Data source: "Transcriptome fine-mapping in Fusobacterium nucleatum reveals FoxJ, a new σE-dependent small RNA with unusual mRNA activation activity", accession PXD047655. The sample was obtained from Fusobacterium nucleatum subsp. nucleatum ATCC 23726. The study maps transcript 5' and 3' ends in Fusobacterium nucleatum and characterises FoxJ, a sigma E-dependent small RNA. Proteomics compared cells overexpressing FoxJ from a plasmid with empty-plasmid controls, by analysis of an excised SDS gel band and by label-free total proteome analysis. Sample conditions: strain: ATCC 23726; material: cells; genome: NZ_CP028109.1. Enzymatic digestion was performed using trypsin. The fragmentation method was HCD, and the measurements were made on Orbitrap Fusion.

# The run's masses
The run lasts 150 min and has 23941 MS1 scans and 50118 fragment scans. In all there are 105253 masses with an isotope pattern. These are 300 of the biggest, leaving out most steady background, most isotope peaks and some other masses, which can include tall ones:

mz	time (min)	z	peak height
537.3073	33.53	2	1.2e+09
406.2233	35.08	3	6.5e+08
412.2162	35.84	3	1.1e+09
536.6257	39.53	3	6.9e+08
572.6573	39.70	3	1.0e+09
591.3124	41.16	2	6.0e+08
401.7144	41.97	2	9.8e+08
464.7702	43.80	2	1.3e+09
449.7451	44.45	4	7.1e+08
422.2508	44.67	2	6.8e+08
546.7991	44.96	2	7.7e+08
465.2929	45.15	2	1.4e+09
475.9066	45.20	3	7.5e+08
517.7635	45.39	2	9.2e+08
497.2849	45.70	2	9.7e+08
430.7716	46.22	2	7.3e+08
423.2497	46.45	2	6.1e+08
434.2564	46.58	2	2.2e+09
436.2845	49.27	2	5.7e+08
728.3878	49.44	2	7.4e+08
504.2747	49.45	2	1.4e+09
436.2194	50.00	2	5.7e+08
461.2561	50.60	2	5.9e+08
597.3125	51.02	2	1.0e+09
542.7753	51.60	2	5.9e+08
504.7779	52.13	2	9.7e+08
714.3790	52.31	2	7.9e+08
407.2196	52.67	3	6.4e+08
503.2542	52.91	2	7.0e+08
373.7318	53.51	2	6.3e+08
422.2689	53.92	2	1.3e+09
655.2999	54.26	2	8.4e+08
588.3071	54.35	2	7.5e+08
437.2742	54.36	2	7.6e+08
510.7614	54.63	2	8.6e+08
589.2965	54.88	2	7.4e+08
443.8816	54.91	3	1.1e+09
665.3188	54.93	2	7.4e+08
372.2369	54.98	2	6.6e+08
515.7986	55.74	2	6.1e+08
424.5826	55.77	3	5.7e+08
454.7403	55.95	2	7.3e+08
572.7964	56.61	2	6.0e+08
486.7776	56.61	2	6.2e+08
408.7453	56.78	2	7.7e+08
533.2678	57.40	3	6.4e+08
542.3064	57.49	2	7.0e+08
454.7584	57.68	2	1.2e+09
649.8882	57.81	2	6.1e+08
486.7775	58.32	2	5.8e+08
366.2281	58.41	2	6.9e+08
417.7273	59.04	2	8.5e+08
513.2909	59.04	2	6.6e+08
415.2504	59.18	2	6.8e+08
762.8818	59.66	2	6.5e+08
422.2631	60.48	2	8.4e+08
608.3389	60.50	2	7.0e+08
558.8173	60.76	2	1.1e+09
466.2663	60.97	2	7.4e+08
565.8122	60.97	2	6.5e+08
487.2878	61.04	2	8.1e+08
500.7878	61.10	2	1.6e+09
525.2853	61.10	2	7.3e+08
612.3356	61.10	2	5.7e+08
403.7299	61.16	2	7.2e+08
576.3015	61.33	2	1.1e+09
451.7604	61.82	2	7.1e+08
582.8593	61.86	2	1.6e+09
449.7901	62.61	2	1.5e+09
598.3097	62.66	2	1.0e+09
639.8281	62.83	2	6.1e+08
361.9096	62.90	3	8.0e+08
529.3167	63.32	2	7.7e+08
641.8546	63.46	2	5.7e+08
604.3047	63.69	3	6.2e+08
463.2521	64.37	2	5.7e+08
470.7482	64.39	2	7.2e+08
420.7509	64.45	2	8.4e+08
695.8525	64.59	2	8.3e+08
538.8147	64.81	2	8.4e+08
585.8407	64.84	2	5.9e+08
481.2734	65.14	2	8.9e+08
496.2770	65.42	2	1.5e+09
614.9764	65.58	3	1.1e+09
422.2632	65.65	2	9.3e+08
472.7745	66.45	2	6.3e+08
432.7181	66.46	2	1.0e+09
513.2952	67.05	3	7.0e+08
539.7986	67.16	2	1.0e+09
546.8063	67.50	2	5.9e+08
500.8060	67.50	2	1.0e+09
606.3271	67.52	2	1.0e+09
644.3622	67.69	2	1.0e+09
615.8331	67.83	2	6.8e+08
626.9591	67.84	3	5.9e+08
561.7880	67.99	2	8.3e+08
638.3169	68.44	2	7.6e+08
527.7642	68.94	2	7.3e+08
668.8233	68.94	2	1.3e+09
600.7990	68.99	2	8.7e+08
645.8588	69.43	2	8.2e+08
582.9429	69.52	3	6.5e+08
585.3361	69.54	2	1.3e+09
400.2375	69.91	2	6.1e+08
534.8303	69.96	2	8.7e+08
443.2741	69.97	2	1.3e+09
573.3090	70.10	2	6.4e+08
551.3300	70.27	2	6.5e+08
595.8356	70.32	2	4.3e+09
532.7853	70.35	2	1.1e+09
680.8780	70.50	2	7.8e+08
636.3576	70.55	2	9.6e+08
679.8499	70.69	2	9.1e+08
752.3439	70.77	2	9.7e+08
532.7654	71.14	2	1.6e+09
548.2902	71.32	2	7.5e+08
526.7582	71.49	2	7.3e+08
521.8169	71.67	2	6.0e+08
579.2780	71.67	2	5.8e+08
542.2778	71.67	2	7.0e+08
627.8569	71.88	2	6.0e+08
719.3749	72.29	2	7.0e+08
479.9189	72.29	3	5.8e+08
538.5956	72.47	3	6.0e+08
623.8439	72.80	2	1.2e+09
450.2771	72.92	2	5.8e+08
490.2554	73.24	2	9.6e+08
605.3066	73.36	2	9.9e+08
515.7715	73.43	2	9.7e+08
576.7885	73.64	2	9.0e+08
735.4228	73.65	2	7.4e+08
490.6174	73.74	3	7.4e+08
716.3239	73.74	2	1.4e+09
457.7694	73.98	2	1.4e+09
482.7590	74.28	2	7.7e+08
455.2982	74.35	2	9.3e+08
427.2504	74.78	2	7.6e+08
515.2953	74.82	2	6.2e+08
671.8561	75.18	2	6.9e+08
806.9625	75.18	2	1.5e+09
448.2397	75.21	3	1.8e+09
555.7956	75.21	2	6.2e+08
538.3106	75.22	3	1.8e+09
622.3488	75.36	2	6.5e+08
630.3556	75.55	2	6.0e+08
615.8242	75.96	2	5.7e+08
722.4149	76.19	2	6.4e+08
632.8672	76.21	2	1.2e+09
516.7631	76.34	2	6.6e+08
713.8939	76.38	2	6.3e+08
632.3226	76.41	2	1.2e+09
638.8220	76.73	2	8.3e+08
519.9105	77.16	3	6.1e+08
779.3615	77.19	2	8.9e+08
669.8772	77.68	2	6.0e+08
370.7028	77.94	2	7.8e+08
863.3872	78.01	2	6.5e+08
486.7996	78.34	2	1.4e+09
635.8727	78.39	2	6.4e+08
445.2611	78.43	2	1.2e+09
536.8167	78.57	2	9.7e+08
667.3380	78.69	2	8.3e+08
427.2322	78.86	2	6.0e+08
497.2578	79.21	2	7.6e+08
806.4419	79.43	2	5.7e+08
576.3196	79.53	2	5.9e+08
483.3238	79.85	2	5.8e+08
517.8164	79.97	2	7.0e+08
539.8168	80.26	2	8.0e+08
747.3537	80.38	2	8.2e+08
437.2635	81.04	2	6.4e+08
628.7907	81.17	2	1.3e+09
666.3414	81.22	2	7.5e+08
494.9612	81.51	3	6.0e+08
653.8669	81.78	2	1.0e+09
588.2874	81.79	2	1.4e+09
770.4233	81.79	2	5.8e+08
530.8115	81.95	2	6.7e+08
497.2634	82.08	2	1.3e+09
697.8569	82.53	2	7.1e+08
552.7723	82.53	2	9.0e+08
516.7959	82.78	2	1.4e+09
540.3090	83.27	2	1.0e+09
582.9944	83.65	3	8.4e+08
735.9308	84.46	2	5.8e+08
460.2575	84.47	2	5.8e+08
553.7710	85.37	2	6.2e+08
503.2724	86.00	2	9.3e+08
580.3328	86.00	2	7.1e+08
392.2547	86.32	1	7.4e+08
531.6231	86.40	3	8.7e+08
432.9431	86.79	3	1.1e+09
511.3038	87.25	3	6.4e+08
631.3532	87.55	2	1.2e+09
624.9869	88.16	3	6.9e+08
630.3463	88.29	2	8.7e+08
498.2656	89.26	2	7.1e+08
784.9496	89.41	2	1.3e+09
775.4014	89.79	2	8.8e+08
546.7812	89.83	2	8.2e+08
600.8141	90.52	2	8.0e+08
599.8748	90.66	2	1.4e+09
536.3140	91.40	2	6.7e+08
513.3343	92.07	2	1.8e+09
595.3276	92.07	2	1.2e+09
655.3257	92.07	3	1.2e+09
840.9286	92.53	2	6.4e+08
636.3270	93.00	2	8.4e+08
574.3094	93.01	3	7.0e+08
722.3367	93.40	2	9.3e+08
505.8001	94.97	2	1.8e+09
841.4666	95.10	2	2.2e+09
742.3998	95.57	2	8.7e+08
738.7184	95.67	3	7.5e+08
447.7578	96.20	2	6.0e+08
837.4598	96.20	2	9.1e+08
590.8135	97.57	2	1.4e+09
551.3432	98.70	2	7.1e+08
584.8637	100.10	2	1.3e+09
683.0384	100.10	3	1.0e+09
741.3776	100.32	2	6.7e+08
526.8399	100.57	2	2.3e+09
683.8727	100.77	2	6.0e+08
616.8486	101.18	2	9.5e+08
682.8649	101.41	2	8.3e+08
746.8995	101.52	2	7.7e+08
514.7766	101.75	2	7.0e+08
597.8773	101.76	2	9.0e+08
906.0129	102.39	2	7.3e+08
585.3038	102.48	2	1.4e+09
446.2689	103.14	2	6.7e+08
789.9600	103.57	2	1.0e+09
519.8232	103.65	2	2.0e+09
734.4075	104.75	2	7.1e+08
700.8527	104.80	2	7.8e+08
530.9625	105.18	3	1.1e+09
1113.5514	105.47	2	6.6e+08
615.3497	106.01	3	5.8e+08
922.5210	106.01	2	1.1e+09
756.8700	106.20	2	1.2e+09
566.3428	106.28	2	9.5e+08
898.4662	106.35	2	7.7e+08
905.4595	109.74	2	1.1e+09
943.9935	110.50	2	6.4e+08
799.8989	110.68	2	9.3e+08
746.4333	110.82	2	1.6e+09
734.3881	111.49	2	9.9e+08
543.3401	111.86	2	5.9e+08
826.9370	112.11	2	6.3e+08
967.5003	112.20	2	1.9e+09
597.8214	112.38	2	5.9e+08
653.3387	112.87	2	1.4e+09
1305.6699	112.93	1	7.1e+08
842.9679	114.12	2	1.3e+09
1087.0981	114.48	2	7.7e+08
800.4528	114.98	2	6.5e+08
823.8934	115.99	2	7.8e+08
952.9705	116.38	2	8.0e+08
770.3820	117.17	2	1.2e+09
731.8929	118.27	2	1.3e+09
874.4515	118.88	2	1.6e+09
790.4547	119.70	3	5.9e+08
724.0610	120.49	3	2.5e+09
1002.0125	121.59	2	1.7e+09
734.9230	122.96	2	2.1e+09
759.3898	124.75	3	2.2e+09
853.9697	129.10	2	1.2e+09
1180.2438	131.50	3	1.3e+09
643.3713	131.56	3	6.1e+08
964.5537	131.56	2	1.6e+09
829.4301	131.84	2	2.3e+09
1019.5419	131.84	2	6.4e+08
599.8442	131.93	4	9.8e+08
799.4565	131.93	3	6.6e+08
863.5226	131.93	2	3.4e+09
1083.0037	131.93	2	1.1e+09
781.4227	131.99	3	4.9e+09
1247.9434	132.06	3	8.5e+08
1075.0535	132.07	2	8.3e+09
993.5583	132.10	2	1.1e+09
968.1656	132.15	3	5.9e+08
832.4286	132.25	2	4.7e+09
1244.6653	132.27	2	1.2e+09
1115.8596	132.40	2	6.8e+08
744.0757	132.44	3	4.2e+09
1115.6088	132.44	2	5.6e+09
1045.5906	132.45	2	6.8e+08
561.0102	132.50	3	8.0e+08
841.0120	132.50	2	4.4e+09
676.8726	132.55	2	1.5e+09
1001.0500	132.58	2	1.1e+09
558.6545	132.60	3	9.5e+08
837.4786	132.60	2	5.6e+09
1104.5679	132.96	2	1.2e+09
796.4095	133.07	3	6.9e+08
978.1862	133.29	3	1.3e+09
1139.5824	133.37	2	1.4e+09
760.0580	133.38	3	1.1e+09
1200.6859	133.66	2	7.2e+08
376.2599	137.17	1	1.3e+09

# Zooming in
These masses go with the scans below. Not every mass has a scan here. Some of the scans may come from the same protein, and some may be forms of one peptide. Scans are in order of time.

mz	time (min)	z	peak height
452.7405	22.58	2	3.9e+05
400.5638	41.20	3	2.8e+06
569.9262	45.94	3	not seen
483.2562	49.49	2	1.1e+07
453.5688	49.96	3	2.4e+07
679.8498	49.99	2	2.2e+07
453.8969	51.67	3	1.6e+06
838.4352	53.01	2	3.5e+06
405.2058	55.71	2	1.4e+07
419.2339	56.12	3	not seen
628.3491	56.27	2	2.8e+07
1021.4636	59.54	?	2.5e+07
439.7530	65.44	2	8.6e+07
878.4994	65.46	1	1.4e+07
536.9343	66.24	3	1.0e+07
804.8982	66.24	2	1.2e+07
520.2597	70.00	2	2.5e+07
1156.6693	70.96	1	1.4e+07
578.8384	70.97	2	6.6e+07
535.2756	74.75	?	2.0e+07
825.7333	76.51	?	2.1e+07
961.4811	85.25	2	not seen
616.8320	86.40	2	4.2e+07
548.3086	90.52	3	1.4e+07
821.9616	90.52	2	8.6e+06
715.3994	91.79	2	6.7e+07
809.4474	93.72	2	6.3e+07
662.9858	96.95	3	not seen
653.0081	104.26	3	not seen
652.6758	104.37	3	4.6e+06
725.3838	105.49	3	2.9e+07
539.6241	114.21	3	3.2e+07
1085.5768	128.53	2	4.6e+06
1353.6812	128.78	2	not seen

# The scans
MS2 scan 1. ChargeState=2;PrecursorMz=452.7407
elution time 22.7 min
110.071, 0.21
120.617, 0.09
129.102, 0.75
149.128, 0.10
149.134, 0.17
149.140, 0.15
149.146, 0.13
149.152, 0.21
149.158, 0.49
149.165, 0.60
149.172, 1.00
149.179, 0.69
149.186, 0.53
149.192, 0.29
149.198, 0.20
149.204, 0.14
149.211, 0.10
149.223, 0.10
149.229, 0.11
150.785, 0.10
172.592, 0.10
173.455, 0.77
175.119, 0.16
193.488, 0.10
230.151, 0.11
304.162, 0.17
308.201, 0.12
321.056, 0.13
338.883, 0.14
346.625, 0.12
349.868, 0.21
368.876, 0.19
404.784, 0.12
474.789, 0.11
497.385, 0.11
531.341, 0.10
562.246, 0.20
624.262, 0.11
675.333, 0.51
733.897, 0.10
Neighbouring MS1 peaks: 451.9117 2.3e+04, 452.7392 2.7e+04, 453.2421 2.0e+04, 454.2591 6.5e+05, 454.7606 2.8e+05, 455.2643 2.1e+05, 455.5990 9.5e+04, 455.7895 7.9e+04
Candidates: {"TKIEEER": "90%"}
Protein: DNA gyrase subunit A (gyrA, D5RE79)
Ion assignments: y1 (175.119), b2 (230.151), y2 (304.162), y4 (562.246), y5 (675.333)

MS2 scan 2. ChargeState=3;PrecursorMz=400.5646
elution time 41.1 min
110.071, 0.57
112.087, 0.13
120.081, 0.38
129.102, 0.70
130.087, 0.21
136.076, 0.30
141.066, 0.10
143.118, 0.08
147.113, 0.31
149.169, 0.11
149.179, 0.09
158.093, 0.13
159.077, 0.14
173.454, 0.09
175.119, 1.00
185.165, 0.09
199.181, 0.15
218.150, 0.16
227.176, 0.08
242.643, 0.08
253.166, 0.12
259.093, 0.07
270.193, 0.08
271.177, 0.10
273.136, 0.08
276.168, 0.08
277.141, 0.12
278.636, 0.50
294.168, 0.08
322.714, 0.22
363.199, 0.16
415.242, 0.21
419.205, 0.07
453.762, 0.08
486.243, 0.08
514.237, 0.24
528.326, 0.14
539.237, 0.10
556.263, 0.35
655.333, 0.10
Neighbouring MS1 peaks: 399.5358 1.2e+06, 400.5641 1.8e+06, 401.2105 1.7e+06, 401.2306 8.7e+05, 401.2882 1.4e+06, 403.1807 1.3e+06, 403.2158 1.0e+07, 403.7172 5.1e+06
Candidates: {"HRFDVITRR": "99%"}
Protein: DNA gyrase subunit A (gyrA, D5RE79)
Ion assignments: imm(H) (110.071), imm(R-NH3) (112.087), imm(F) (120.081), y1-NH3 (158.093), y1 (175.119), b2-NH3 (277.141), b4++ (278.636), b2 (294.168), y5++ (322.714), y3-NH3 (415.242), internal RFD (419.205), y7++ (453.762), y4-NH3 (528.326), b4-NH3 (539.237), b4 (556.263), b5 (655.333)

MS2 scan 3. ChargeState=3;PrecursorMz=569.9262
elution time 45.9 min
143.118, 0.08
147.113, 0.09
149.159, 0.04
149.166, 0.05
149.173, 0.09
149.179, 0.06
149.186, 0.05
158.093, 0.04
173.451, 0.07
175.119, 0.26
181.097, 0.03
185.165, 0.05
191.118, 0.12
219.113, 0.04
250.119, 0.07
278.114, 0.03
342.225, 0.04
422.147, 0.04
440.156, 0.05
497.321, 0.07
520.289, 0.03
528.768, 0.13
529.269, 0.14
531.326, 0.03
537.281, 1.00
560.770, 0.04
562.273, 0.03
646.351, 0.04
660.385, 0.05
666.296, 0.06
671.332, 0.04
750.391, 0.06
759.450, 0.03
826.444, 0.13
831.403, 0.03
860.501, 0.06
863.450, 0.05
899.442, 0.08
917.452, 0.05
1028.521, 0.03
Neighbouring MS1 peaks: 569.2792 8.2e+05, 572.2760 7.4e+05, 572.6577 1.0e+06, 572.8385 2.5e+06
Candidates: {"YHPHGDSAVYGTM(ox)VR at M+2": "40%"}
Protein: DNA gyrase subunit A (gyrA, D5RE79), if the peptide is right
Ion assignments: y1-NH3 (158.093), y1 (175.119), y5-NH3 (562.273)

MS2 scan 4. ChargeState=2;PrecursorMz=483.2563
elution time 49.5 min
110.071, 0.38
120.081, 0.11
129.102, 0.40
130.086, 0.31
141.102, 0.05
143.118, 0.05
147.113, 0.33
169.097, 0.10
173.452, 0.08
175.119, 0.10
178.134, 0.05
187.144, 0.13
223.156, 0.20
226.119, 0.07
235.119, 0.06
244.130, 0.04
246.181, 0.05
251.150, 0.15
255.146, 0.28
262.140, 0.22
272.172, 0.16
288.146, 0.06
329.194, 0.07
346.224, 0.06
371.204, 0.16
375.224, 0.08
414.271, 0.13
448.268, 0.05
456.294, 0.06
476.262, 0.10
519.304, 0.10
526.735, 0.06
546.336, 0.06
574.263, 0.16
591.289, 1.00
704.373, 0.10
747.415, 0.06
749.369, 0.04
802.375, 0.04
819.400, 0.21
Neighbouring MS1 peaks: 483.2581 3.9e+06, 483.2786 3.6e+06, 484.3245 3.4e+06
Candidates: {"RTAFDLDK": "99%"}
Protein: DNA gyrase subunit A (gyrA, D5RE79)
Ion assignments: imm(F) (120.081), y1-H2O (129.102), y1-NH3 (130.086), y1 (147.113), y2-H2O (244.130), y2 (262.140), b3 (329.194), y3 (375.224), a4 (448.268), b4 (476.262), b5-NH3 (574.263), b5 (591.289), b6 (704.373), b7-NH3 (802.375), b7 (819.400)

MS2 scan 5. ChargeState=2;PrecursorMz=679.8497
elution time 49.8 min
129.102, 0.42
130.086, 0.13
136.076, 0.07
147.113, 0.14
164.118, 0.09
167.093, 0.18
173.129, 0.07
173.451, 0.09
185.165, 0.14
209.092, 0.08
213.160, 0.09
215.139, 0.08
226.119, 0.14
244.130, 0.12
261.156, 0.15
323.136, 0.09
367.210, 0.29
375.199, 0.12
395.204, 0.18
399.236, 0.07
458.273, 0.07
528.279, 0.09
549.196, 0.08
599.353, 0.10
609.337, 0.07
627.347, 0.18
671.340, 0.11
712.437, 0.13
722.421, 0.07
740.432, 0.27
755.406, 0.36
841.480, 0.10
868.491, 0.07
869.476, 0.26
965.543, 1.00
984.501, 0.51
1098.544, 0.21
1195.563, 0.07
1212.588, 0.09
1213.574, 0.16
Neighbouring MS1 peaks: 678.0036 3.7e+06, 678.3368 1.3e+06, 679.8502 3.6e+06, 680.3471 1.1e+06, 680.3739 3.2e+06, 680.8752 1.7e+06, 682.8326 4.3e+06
Candidates: {"ELREVLEDNNK": "99%"}
Protein: DNA gyrase subunit A (gyrA, D5RE79)
Ion assignments: y1-H2O (129.102), y1-NH3 (130.086), y1 (147.113), internal VL-CO (185.165), internal VL (213.160), a2 (215.139), y2-NH3 (244.130), y2 (261.156), y3 (375.199), b3 (399.236), b4 (528.279), a5 (599.353), b5-H2O (609.337), b5 (627.347), p-NH3++ (671.340), a6 (712.437), b6-H2O (722.421), b6 (740.432), a7 (841.480), b7 (869.476), b8 (984.501), b9 (1098.544), b10-NH3 (1195.563), b10 (1212.588)
Probable co-eluting peptide: VTGHPIPAEVSPR, charge 2, m/z 680.37; its peaks: b4 (395.204), y4 (458.273), y7 (755.406), y8 (868.491), y9 (965.543)

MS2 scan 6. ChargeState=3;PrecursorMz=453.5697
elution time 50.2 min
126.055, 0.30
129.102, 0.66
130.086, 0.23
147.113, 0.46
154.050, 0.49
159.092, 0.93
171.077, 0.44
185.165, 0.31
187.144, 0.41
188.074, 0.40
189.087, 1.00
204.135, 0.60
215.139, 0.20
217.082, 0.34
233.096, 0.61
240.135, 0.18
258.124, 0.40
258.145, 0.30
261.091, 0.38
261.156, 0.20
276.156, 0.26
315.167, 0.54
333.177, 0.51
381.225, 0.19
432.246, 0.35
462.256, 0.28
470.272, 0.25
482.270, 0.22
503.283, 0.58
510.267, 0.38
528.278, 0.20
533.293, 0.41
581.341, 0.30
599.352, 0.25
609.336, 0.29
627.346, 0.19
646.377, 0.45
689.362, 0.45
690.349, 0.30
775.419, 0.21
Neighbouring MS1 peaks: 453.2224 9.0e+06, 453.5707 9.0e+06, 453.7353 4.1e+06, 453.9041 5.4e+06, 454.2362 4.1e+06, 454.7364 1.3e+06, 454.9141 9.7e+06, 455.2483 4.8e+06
The same neutral mass as scan 5, at another charge and at about the same time. Shared peaks include scan 5's b4, b5, y1 and y2.
Candidates: {"ELREVLEDNNK": "90%"}
Protein: DNA gyrase subunit A (gyrA, D5RE79)
Ion assignments: y1-H2O (129.102), y1-NH3 (130.086), y1 (147.113), a2 (215.139), y2 (261.156), b3-H2O (381.225), b4-H2O (510.267), b4 (528.278), a5 (599.352), b5-H2O (609.336), b5 (627.346)
Probable co-eluting peptide: SEWAVEGK, charge 2, m/z 453.22; its peaks: y2 (204.135), b2 (217.082), y3 (333.177), y4 (432.246), y5 (503.283), y6 (689.362)

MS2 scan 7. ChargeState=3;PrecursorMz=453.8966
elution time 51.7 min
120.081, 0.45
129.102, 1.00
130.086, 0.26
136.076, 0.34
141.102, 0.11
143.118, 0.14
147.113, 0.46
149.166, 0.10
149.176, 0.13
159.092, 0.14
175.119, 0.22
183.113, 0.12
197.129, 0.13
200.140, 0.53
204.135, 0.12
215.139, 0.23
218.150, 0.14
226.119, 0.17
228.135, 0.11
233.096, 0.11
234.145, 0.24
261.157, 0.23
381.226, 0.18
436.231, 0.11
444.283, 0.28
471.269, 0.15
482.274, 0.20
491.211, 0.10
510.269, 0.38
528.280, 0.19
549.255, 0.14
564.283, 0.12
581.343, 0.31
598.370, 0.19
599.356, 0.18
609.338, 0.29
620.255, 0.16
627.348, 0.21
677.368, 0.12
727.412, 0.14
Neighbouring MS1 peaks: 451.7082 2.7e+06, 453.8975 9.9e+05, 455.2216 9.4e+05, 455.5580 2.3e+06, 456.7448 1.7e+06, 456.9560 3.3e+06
Relative to scan 6, the neutral mass is about 0.98 Da heavier. The peaks in common include that scan's b4, b5, y1 and y2.
Candidates: {"ELREVLEDN(deam)NK": "85%", "ELREVLEDNN(deam)K": "15%"}
Protein: DNA gyrase subunit A (gyrA, D5RE79)
Ion assignments (best match): y1-H2O (129.102), y1-NH3 (130.086), y1 (147.113), a2 (215.139), y2 (261.157), b3-H2O (381.226), y4 (491.211), b4-H2O (510.269), b4 (528.280), a5 (599.356), b5-H2O (609.338), y5 (620.255), b5 (627.348)

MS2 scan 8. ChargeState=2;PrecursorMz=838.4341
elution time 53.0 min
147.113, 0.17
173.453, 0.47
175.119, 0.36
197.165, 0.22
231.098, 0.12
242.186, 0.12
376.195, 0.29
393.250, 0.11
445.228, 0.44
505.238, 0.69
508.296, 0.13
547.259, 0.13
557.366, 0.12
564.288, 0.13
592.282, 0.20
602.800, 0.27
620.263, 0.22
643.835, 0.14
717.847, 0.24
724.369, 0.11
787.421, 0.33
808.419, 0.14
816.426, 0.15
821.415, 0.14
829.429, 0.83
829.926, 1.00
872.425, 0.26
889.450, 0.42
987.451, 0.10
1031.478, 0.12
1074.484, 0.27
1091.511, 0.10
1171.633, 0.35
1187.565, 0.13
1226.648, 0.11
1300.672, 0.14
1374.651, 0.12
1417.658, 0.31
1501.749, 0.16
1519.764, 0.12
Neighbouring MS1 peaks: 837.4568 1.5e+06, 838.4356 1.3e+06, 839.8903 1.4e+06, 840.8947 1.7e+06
Candidates: {"KITEISDLRDESNR": "99%"}
Protein: DNA gyrase subunit A (gyrA, D5RE79)
Ion assignments: y1 (175.119), internal TE (231.098), b2 (242.186), y3 (376.195), y7++ (445.228), y4 (505.238), y10++ (602.800), y5 (620.263), y12++ (717.847), b7 (787.421), p-H2O++ (829.429), p-NH3++ (829.926), y7-NH3 (872.425), y7 (889.450), y8-NH3 (987.451), y9-NH3 (1074.484), y9 (1091.511), b10 (1171.633), y10-NH3 (1187.565), b11 (1300.672), y12-NH3 (1417.658), b13 (1501.749)

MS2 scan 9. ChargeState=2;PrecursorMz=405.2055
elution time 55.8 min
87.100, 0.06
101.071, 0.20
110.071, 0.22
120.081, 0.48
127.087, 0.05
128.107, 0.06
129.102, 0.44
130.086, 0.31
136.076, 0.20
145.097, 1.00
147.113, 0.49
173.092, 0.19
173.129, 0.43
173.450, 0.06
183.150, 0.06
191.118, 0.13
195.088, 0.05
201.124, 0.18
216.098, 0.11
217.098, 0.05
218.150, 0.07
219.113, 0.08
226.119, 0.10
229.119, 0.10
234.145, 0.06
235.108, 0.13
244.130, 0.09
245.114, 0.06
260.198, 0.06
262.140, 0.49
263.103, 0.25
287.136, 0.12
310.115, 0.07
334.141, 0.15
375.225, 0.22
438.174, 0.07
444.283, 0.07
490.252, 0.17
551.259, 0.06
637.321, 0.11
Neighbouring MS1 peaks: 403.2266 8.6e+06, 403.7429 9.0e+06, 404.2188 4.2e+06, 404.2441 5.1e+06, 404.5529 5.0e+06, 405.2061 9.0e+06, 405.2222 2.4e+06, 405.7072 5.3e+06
Relative to scan 4, the neutral mass is about 156.10 Da lighter. Recurring here: that scan's y1, y2 and y3. Moved by the same mass: scan 4's b3 to 173.092 (b2 here).
Candidates: {"TAFDLDK": "99%"}
Protein: DNA gyrase subunit A (gyrA, D5RE79)
Ion assignments: imm(F) (120.081), y1-H2O (129.102), y1-NH3 (130.086), a2 (145.097), y1 (147.113), b2 (173.092), internal AF-CO (191.118), internal DL-CO (201.124), internal AF (219.113), internal DL (229.119), internal FD-CO (235.108), y2-H2O (244.130), y2-NH3 (245.114), y2 (262.140), internal FD (263.103), internal AFD (334.141), y3 (375.225), y4 (490.252), y5 (637.321)

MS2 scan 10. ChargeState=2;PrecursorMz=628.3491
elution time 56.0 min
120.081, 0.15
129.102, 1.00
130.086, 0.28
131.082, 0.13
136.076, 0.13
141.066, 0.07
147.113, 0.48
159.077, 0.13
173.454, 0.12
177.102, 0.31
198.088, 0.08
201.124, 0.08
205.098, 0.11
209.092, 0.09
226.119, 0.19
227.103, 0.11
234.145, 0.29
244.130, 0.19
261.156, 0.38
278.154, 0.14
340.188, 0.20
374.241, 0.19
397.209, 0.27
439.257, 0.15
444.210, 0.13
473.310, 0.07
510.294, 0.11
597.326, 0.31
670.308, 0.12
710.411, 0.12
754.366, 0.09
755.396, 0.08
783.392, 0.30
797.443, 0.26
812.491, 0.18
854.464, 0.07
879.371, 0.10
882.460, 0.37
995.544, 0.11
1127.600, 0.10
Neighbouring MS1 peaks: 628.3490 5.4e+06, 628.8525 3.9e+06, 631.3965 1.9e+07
Candidates: {"KGEEPELVLNK": "99%"}
Protein: DNA gyrase subunit A (gyrA, D5RE79)
Ion assignments: y1-H2O (129.102), y1-NH3 (130.086), y1 (147.113), y2-NH3 (244.130), y2 (261.156), internal PEL (340.188), y3 (374.241), internal PELV (439.257), b4 (444.210), y4 (473.310), b6 (670.308), a7 (755.396), b7 (783.392), y7 (812.491), a8 (854.464), b8 (882.460), b9 (995.544), y10 (1127.600)

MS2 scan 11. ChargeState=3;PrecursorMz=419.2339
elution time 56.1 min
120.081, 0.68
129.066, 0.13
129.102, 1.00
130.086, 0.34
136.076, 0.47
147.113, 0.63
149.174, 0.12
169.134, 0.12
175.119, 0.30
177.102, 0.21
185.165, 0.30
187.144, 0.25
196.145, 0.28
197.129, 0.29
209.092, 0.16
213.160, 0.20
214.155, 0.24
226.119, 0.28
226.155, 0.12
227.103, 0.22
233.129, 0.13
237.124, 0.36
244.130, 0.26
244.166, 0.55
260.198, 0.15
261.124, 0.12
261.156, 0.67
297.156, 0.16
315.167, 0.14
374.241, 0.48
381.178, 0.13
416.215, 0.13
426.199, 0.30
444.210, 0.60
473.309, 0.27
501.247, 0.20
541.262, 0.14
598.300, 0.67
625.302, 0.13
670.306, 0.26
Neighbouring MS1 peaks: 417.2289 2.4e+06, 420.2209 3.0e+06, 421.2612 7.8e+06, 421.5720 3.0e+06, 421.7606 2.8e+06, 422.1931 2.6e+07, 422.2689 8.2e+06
Same neutral mass as scan 10, in a different charge state and at about the same time. Recurring here: that scan's b4, b6, y1, y2, y3 and y4.
Candidates: {"KGEEPELVLNK": "99%"}
Protein: DNA gyrase subunit A (gyrA, D5RE79)
Ion assignments: y1-H2O (129.102), y1-NH3 (130.086), y1 (147.113), y2-NH3 (244.130), y2 (261.156), b3-H2O (297.156), b3 (315.167), y3 (374.241), a4 (416.215), b4-H2O (426.199), b4 (444.210), y4 (473.309), b5 (541.262), b6 (670.306)

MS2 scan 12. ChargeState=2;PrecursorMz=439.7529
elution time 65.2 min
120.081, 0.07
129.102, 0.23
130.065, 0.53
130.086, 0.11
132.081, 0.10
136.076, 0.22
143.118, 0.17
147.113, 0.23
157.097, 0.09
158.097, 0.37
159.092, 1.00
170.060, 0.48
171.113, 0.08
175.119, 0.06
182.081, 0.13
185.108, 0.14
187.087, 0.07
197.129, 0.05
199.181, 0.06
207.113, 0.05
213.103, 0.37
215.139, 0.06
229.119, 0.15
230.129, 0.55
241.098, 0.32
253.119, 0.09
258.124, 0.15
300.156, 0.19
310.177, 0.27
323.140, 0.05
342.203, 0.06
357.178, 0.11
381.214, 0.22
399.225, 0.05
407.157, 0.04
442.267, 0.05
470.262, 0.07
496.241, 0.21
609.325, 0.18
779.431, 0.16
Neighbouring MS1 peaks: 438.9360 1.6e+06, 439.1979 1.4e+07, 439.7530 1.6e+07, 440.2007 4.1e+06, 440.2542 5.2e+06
Candidates: {"VGIIDAYK": "99%"}
Protein: DNA gyrase subunit A (gyrA, D5RE79)
Ion assignments: a2 (129.102), y1-NH3 (130.086), imm(Y) (136.076), y1 (147.113), b2 (157.097), internal IDA (300.156), y2 (310.177), internal IID (342.203), y3 (381.214), internal GIID (399.225), y4 (496.241), y5 (609.325), y7 (779.431)

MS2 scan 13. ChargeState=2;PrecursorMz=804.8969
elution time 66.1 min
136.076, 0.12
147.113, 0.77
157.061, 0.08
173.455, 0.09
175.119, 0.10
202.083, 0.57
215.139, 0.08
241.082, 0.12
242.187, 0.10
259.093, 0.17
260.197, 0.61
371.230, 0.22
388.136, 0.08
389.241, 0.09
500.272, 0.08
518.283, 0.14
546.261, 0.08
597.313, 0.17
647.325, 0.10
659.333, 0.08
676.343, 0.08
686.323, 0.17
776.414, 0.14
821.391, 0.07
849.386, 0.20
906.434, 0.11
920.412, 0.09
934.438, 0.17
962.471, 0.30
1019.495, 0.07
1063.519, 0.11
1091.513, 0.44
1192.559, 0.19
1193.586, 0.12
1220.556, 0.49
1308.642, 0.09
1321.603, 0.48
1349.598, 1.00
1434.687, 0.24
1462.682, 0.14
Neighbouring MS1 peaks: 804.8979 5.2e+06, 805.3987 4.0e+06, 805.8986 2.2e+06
Candidates: {"SNVDNRYIEEELK": "99%"}
Protein: DNA gyrase subunit A (gyrA, D5RE79)
Ion assignments: imm(Y) (136.076), y1 (147.113), b2 (202.083), internal EE-H2O (241.082), y2-H2O (242.187), internal EE (259.093), y2 (260.197), y3-H2O (371.230), internal EEE (388.136), y3 (389.241), y4-H2O (500.272), y4 (518.283), b9++ (546.261), y9++ (597.313), y5 (647.325), b6 (686.323), a7 (821.391), b7 (849.386), b8 (962.471), a9 (1063.519), b9 (1091.513), a10 (1192.559), b10 (1220.556), y10 (1308.642), a11 (1321.603), b11 (1349.598), a12 (1434.687), b12 (1462.682)

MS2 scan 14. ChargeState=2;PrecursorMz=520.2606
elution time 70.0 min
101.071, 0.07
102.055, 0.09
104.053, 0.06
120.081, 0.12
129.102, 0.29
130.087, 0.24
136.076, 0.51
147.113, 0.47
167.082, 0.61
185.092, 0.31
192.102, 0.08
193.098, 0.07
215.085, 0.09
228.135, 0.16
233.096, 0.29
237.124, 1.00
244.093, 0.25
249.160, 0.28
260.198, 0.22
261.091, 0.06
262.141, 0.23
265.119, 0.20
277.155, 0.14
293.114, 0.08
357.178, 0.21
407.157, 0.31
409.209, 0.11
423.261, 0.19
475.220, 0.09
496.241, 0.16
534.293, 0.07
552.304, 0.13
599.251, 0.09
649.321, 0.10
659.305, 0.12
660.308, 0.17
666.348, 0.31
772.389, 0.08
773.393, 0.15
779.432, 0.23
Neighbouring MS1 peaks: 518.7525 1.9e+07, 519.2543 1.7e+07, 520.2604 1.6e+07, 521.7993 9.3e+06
Candidates: {"EMLNEYIK": "99%"}
Protein: DNA gyrase subunit A (gyrA, D5RE79)
Ion assignments: a1 (102.055), imm(M) (104.053), y1-H2O (129.102), y1-NH3 (130.087), imm(Y) (136.076), y1 (147.113), a2 (233.096), y2 (260.198), b2 (261.091), internal LNE (357.178), internal NEY (407.157), y3 (423.261), y4-H2O (534.293), y4 (552.304), b5-H2O (599.251), y5-NH3 (649.321), y5 (666.348), y6 (779.432)

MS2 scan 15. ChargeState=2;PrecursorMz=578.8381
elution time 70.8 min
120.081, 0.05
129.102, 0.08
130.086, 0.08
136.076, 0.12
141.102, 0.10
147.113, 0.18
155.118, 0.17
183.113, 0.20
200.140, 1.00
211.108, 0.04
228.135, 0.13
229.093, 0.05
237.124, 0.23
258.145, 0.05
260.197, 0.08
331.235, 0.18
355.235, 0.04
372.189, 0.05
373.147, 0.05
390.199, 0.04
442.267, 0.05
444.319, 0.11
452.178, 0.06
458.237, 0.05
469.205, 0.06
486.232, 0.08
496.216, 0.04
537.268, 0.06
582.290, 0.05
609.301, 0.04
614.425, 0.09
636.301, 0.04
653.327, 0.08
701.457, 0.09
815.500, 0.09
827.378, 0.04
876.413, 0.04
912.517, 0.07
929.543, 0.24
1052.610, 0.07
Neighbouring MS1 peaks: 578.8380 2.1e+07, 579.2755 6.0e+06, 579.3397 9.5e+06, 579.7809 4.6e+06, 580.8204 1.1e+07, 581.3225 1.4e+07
Candidates: {"NINNSGLIAIK": "99%"}
Protein: DNA gyrase subunit A (gyrA, D5RE79)
Ion assignments: y1-H2O (129.102), y1-NH3 (130.086), y1 (147.113), a2 (200.140), b2-NH3 (211.108), b2 (228.135), internal NN (229.093), internal SGL (258.145), y2 (260.197), y3 (331.235), internal GLIA (355.235), internal NSGL (372.189), internal NNSG (373.147), y4 (444.319), y6 (614.425), y7 (701.457), y8 (815.500), y9-NH3 (912.517), y9 (929.543)

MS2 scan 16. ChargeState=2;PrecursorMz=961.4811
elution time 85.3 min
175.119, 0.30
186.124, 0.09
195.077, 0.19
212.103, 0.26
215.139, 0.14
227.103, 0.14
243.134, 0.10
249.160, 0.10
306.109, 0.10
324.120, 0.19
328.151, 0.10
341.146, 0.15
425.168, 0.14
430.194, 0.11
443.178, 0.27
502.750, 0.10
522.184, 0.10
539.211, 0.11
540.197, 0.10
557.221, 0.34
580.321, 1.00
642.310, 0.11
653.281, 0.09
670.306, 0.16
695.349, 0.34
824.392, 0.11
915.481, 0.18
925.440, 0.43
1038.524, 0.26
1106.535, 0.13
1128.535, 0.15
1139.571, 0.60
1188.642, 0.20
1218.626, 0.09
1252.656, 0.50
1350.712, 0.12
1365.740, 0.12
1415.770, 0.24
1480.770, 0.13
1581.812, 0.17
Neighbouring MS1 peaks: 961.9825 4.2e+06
Candidates: {"NPETDILTITEN(deam)GYGKR": "99%"}
Protein: DNA gyrase subunit A (gyrA, D5RE79)
Ion assignments: y1 (175.119), internal GK (186.124), b2-NH3 (195.077), b2 (212.103), internal LT (215.139), internal PE (227.103), b3-NH3 (324.120), internal PET (328.151), b3 (341.146), b4-NH3 (425.168), internal PETD (443.178), b5-H2O (539.211), b5-NH3 (540.197), b5 (557.221), y5 (580.321), a6 (642.310), b6-NH3 (653.281), b6 (670.306), y6 (695.349), y7 (824.392), y8 (925.440), y9 (1038.524), y10 (1139.571), y11 (1252.656), y12 (1365.740), y13 (1480.770), y14 (1581.812)

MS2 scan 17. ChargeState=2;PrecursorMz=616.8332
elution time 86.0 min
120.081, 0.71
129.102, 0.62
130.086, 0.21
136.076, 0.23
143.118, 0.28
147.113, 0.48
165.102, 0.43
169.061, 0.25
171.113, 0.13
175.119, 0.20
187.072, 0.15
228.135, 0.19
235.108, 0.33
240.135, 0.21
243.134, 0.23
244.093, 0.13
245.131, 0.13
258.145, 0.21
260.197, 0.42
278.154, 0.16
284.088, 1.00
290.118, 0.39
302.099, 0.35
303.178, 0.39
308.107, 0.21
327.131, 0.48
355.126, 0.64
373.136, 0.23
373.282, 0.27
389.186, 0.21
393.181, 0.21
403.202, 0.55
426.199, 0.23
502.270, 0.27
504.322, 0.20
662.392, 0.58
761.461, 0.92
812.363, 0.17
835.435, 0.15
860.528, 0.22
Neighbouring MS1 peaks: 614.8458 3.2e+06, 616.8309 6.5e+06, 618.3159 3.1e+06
Candidates: {"EGDAVVSAMLIK": "99%"}
Protein: DNA gyrase subunit A (gyrA, D5RE79)
Ion assignments: y1-H2O (129.102), y1-NH3 (130.086), internal AV-CO (143.118), y1 (147.113), b2-H2O (169.061), internal AV (171.113), b2 (187.072), internal VSA-H2O (240.135), internal GDA (244.093), internal ML (245.131), internal VSA (258.145), y2 (260.197), b3-H2O (284.088), internal SAM (290.118), b3 (302.099), b4-H2O (355.126), b4 (373.136), y3 (373.282), internal VSAM (389.186), internal SAML (403.202), y4 (504.322), y6 (662.392), y7 (761.461), y8 (860.528)

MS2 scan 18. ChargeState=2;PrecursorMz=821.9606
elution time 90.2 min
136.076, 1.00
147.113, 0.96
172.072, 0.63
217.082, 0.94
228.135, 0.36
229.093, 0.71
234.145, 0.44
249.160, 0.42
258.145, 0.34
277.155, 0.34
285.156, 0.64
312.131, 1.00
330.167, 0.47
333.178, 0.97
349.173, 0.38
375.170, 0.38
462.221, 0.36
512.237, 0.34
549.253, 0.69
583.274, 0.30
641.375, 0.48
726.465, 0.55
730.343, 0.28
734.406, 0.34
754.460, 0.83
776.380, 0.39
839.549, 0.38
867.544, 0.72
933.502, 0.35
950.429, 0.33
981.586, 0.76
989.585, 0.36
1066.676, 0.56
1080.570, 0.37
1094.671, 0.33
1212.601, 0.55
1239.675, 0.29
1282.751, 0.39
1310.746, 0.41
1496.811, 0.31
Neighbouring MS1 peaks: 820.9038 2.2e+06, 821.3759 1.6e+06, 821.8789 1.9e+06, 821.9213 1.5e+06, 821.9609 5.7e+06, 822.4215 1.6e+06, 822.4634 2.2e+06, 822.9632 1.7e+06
Candidates: {"GRLLSNIINLSEGEK": "98%"}
Protein: DNA gyrase subunit A (gyrA, D5RE79)
Ion assignments: y1 (147.113), y2-H2O (258.145), internal LSE (330.167), y3 (333.178), y4 (462.221), y5 (549.253), b6 (641.375), a7 (726.465), b7 (754.460), y7 (776.380), a8 (839.549), b8 (867.544), b9 (981.586), a10 (1066.676), b10 (1094.671), a12 (1282.751), b12 (1310.746), b14 (1496.811)

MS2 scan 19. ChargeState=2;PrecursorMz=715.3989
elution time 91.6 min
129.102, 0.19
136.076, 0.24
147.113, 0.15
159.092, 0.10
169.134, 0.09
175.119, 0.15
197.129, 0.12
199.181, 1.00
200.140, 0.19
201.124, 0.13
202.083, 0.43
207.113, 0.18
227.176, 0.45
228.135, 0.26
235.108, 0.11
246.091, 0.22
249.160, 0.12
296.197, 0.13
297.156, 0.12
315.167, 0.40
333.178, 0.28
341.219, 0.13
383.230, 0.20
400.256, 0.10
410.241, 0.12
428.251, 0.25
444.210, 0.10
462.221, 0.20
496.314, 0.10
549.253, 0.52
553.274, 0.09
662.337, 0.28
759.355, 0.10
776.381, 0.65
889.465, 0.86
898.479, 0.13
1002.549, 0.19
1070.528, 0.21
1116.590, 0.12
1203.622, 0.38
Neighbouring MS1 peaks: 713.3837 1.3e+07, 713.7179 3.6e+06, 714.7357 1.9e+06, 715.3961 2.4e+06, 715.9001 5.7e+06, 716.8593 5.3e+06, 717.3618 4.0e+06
Compared with scan 18, this peptide measures about 213.12 Da lighter. The peaks in common include that scan's y1, y3, y4, y5 and y7. Moved by the same mass: scan 18's b6 to 428.251 (b4 here).
Candidates: {"LLSNIINLSEGEK": "99%"}
Protein: DNA gyrase subunit A (gyrA, D5RE79)
Ion assignments: y1-H2O (129.102), y1 (147.113), a2 (199.181), internal NI-CO (200.140), internal LS (201.124), internal SN (202.083), b2 (227.176), internal NI (228.135), b3-H2O (296.197), y3-H2O (315.167), y3 (333.178), internal NII (341.219), a4 (400.256), b4-H2O (410.241), b4 (428.251), y4-H2O (444.210), y4 (462.221), y5 (549.253), y6 (662.337), y7-NH3 (759.355), y7 (776.381), y8 (889.465), y9 (1002.549), y10 (1116.590), y11 (1203.622)

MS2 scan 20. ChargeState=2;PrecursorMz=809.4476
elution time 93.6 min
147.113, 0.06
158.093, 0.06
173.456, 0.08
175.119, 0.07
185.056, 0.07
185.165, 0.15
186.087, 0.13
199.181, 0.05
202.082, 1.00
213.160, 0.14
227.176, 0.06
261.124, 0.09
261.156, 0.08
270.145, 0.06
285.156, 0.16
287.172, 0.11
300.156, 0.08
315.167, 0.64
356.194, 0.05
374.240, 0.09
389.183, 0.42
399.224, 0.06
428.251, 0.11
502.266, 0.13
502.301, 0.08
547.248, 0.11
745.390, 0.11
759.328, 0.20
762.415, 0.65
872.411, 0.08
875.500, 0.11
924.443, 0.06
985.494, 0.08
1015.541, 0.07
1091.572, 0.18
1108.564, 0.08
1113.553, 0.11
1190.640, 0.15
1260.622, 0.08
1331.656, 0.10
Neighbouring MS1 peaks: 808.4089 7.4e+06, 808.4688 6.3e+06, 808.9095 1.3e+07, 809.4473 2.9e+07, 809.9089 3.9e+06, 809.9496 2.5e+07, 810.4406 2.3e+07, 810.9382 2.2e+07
Candidates: {"SNIIVSEIPYQLNK": "99%"}
Protein: DNA gyrase subunit A (gyrA, D5RE79)
Ion assignments: y1 (147.113), b2-NH3 (185.056), internal IV-CO (185.165), internal II-CO (199.181), b2 (202.082), internal IV (213.160), internal II (227.176), internal PY (261.124), y2 (261.156), a3 (287.172), b3 (315.167), y3 (374.240), internal PYQ (389.183), b4 (428.251), internal IPYQ (502.266), y4 (502.301), y6-NH3 (745.390), y6 (762.415), y7 (875.500), y9 (1091.572), y10 (1190.640)
Probable co-eluting peptide: NAVAFGALLPDQEDR, charge 2, m/z 808.41; its peaks: y1 (175.119), b2 (186.087), b3 (285.156), b4 (356.194), y4 (547.248), y6 (759.328), y7 (872.411), y8 (985.494), y10 (1113.553), y11 (1260.622), y12 (1331.656)

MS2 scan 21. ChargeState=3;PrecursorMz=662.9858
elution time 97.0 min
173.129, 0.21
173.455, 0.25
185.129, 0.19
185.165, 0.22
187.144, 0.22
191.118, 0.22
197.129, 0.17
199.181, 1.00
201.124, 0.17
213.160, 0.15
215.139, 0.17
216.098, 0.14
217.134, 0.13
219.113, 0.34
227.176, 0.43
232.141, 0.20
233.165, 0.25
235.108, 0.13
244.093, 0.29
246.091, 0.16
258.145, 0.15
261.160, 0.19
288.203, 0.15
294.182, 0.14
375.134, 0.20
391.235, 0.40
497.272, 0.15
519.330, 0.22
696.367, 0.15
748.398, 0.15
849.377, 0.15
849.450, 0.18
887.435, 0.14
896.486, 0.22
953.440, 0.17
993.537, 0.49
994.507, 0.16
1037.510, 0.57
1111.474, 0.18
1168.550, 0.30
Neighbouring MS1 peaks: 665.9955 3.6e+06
Candidates: {"ILFAMNEMGMTNDKPFK": "99%"}
Protein: DNA gyrase subunit A (gyrA, D5RE79)
Ion assignments: a2 (199.181), b2 (227.176), y2 (294.182), internal MNE (375.134), y3 (391.235), y4 (519.330), y6 (748.398), y7 (849.450), y9 (1037.510), y10 (1168.550)

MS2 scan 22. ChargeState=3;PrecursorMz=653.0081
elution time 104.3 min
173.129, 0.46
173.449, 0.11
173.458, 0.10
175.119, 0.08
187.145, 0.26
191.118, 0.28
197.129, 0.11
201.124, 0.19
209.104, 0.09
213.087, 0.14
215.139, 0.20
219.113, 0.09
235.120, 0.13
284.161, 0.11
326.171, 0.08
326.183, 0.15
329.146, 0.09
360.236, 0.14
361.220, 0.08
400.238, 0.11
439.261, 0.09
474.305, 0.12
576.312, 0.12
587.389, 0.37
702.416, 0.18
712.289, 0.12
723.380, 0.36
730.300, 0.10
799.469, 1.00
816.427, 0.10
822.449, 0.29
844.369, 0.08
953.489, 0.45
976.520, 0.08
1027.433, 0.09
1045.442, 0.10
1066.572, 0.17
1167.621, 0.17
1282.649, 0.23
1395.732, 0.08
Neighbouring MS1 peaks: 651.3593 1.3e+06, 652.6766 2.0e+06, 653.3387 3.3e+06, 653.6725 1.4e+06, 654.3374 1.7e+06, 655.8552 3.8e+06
Candidates: {"ITSASTLDTIMVFTDRGK at M+1": "99%"}
Protein: DNA gyrase subunit A (gyrA, D5RE79)
Ion assignments: a2 (187.145), b2-H2O (197.129), b2 (215.139), b3-H2O (284.161), y3 (360.236), y5 (576.312), y6 (723.380), y7 (822.449), y8 (953.489), y9 (1066.572), y10 (1167.621), y11 (1282.649), y12 (1395.732)

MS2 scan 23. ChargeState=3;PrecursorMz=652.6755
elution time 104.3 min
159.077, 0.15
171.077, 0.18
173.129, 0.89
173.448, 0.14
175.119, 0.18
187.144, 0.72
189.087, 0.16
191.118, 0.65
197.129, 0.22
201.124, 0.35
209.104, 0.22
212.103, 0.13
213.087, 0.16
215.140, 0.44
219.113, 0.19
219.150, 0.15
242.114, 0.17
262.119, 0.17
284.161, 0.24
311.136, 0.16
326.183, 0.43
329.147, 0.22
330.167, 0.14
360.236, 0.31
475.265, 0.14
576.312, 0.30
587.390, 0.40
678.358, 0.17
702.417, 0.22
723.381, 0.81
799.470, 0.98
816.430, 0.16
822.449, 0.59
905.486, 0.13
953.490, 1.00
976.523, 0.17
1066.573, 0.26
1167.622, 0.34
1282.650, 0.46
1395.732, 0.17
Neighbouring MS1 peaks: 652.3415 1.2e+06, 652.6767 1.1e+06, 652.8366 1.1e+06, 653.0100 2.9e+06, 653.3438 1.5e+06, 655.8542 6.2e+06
Candidates: {"ITSASTLDTIMVFTDRGK": "99%"}
Protein: DNA gyrase subunit A (gyrA, D5RE79)
Ion assignments: internal SA (159.077), internal TS-H2O (171.077), a2 (187.144), internal TS (189.087), b2-H2O (197.129), b2 (215.140), b3-H2O (284.161), internal TLD (330.167), y3 (360.236), y4 (475.265), y5 (576.312), y6 (723.381), y7 (822.449), y8 (953.490), y9 (1066.573), y10 (1167.622), y11 (1282.650), y12 (1395.732)

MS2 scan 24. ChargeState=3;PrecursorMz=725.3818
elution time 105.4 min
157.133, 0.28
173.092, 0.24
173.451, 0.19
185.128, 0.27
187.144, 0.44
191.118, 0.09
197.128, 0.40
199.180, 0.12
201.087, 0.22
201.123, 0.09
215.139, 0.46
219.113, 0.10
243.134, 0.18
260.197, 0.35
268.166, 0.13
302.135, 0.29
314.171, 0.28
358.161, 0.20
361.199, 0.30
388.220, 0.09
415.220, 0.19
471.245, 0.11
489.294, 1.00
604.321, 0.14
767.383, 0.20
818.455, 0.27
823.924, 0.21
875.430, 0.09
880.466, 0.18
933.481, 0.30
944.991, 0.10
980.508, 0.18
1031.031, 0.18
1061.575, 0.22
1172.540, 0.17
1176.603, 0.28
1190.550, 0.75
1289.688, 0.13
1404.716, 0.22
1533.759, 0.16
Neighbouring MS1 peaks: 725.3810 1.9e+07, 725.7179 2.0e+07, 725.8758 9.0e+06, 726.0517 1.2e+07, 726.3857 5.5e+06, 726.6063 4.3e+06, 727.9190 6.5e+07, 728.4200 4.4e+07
Candidates: {"ITAELLEDIDKDTIDWRK": "99%"}
Protein: DNA gyrase subunit A (gyrA, D5RE79)
Ion assignments: internal TA (173.092), a2 (187.144), b2-H2O (197.128), internal AE (201.087), b2 (215.139), internal EL (243.134), b3-H2O (268.166), internal TAE (302.135), internal AEL (314.171), internal LED (358.161), b4 (415.220), internal LLED (471.245), y3 (489.294), y4 (604.321), y12++ (767.383), y6 (818.455), y13++ (823.924), y14++ (880.466), y7 (933.481), y15++ (944.991), y16++ (980.508), y17++ (1031.031), y8 (1061.575), y9 (1176.603), y10 (1289.688), y11 (1404.716), y12 (1533.759)

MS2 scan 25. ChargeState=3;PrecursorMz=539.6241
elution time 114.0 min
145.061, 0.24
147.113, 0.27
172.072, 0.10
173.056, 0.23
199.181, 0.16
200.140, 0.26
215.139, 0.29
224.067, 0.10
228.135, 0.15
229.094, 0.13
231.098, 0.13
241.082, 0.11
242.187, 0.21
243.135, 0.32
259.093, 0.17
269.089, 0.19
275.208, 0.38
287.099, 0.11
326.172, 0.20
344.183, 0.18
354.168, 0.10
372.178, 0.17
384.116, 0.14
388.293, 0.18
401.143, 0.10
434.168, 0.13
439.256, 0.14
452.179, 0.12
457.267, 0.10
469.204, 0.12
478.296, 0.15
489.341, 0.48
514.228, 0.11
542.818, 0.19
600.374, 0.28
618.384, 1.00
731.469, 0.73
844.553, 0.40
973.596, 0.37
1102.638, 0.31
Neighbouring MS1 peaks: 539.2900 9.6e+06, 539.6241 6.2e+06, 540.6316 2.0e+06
Candidates: unassigned
Part of the spectrum fits: DGNNLEELIETLKK, charge 3, m/z 539.29; its peaks: y1 (147.113), b2 (173.056), y2 (275.208), b3 (287.099), y3 (388.293), b4 (401.143), y4 (489.341), b5 (514.228), y5 (618.384), y6 (731.469), y7 (844.553), y8 (973.596), y9 (1102.638)

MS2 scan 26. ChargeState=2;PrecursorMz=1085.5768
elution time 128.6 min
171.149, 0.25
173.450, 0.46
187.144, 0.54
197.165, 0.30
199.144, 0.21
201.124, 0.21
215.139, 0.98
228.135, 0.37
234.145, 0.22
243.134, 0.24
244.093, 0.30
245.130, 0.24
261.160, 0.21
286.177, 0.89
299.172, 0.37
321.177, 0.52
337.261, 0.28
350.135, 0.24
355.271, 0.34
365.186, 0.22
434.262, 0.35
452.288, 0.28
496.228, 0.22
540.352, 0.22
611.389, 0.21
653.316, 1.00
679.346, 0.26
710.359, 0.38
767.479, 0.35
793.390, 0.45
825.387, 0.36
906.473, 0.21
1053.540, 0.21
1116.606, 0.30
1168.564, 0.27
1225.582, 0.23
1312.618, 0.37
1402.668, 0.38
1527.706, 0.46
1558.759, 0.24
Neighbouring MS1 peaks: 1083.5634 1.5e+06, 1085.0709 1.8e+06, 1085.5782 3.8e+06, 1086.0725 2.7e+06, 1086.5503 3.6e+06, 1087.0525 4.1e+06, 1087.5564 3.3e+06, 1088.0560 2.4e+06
Candidates: {"KLINAAGVYADFINNMLSSK at M+1": "90%"}
Protein: FAD dependent oxidoreductase (glpO, D5RC44)
Ion assignments: internal AGV (228.135), y2 (234.145), internal INA (299.172), y3 (321.177), b3-H2O (337.261), internal YAD (350.135), b3 (355.271), y4 (434.262), b4-NH3 (452.288), b5 (540.352), b6 (611.389), y6 (679.346), b8 (767.479), y7 (793.390), y8 (906.473), y9 (1053.540), b11 (1116.606), y10 (1168.564), y12 (1402.668), y14 (1558.759)
Probable co-eluting peptide: TLAIFVSQSGETIDTLMSMK, charge 2, m/z 1086.55; its peaks: b2 (215.139), b3 (286.177), y3 (365.186), y4 (496.228), y6 (710.359), y7 (825.387), y11 (1225.582), y12 (1312.618), y14 (1527.706)

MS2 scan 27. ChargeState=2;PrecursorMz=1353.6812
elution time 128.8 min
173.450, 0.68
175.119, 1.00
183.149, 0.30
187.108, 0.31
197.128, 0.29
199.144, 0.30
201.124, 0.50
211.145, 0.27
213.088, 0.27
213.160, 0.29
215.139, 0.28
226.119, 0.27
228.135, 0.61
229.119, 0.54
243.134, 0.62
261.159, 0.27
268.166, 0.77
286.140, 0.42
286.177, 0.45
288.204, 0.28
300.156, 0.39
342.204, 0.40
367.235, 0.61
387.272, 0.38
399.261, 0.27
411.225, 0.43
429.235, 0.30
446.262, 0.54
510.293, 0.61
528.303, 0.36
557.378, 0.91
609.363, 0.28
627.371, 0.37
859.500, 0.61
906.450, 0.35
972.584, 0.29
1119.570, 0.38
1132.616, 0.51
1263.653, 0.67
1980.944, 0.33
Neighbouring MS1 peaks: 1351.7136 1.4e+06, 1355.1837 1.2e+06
Candidates: no peptide assigned

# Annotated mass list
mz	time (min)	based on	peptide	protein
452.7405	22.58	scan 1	TKIEEER	gyrA
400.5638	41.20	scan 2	HRFDVITRR	gyrA
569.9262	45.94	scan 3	YHPHGDSAVYGTM(ox)VR at M+2 (only a guess)	gyrA, if the peptide is right
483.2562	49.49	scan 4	RTAFDLDK	gyrA
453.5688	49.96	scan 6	ELREVLEDNNK	gyrA
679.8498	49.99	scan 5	ELREVLEDNNK	gyrA
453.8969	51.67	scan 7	ELREVLEDN(deam)NK (site uncertain)	gyrA
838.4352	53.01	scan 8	KITEISDLRDESNR	gyrA
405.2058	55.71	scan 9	TAFDLDK	gyrA
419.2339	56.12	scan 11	KGEEPELVLNK	gyrA
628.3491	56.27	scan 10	KGEEPELVLNK	gyrA
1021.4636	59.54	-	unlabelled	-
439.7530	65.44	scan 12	VGIIDAYK	gyrA
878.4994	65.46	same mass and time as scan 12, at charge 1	VGIIDAYK	gyrA
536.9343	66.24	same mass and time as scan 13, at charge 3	SNVDNRYIEEELK	gyrA
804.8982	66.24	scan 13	SNVDNRYIEEELK	gyrA
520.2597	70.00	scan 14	EMLNEYIK	gyrA
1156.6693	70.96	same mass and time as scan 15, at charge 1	NINNSGLIAIK	gyrA
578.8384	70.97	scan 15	NINNSGLIAIK	gyrA
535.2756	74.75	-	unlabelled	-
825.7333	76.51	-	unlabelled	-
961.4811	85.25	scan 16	NPETDILTITEN(deam)GYGKR	gyrA
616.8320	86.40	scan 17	EGDAVVSAMLIK	gyrA
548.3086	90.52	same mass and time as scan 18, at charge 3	GRLLSNIINLSEGEK	gyrA
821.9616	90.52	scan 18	GRLLSNIINLSEGEK	gyrA
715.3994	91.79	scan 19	LLSNIINLSEGEK	gyrA
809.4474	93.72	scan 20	SNIIVSEIPYQLNK	gyrA
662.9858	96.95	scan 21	ILFAMNEMGMTNDKPFK	gyrA
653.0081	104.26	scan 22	ITSASTLDTIMVFTDRGK at M+1	gyrA
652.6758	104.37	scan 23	ITSASTLDTIMVFTDRGK	gyrA
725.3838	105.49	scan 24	ITAELLEDIDKDTIDWRK	gyrA
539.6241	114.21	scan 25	unlabelled	-
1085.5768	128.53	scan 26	KLINAAGVYADFINNMLSSK at M+1	glpO
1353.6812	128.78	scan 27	unlabelled	-

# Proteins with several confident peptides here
- Scans 1, 2, 4, 5, 6, 7, 8, 9, 10, 11, 12, 13, 14, 15, 16, 17, 18, 19, 20, 21, 22, 23 and 24: 19 peptides of DNA gyrase subunit A (gyrA, D5RE79). These scans cover residues 2-14, 44-60, 126-143, 223-230, 252-265, 280-293, 304-314, 344-367, 448-458, 480-486, 542-559, 577-591, 626-636 and 691-719 of its 811 residues. Scan 3 may belong here too.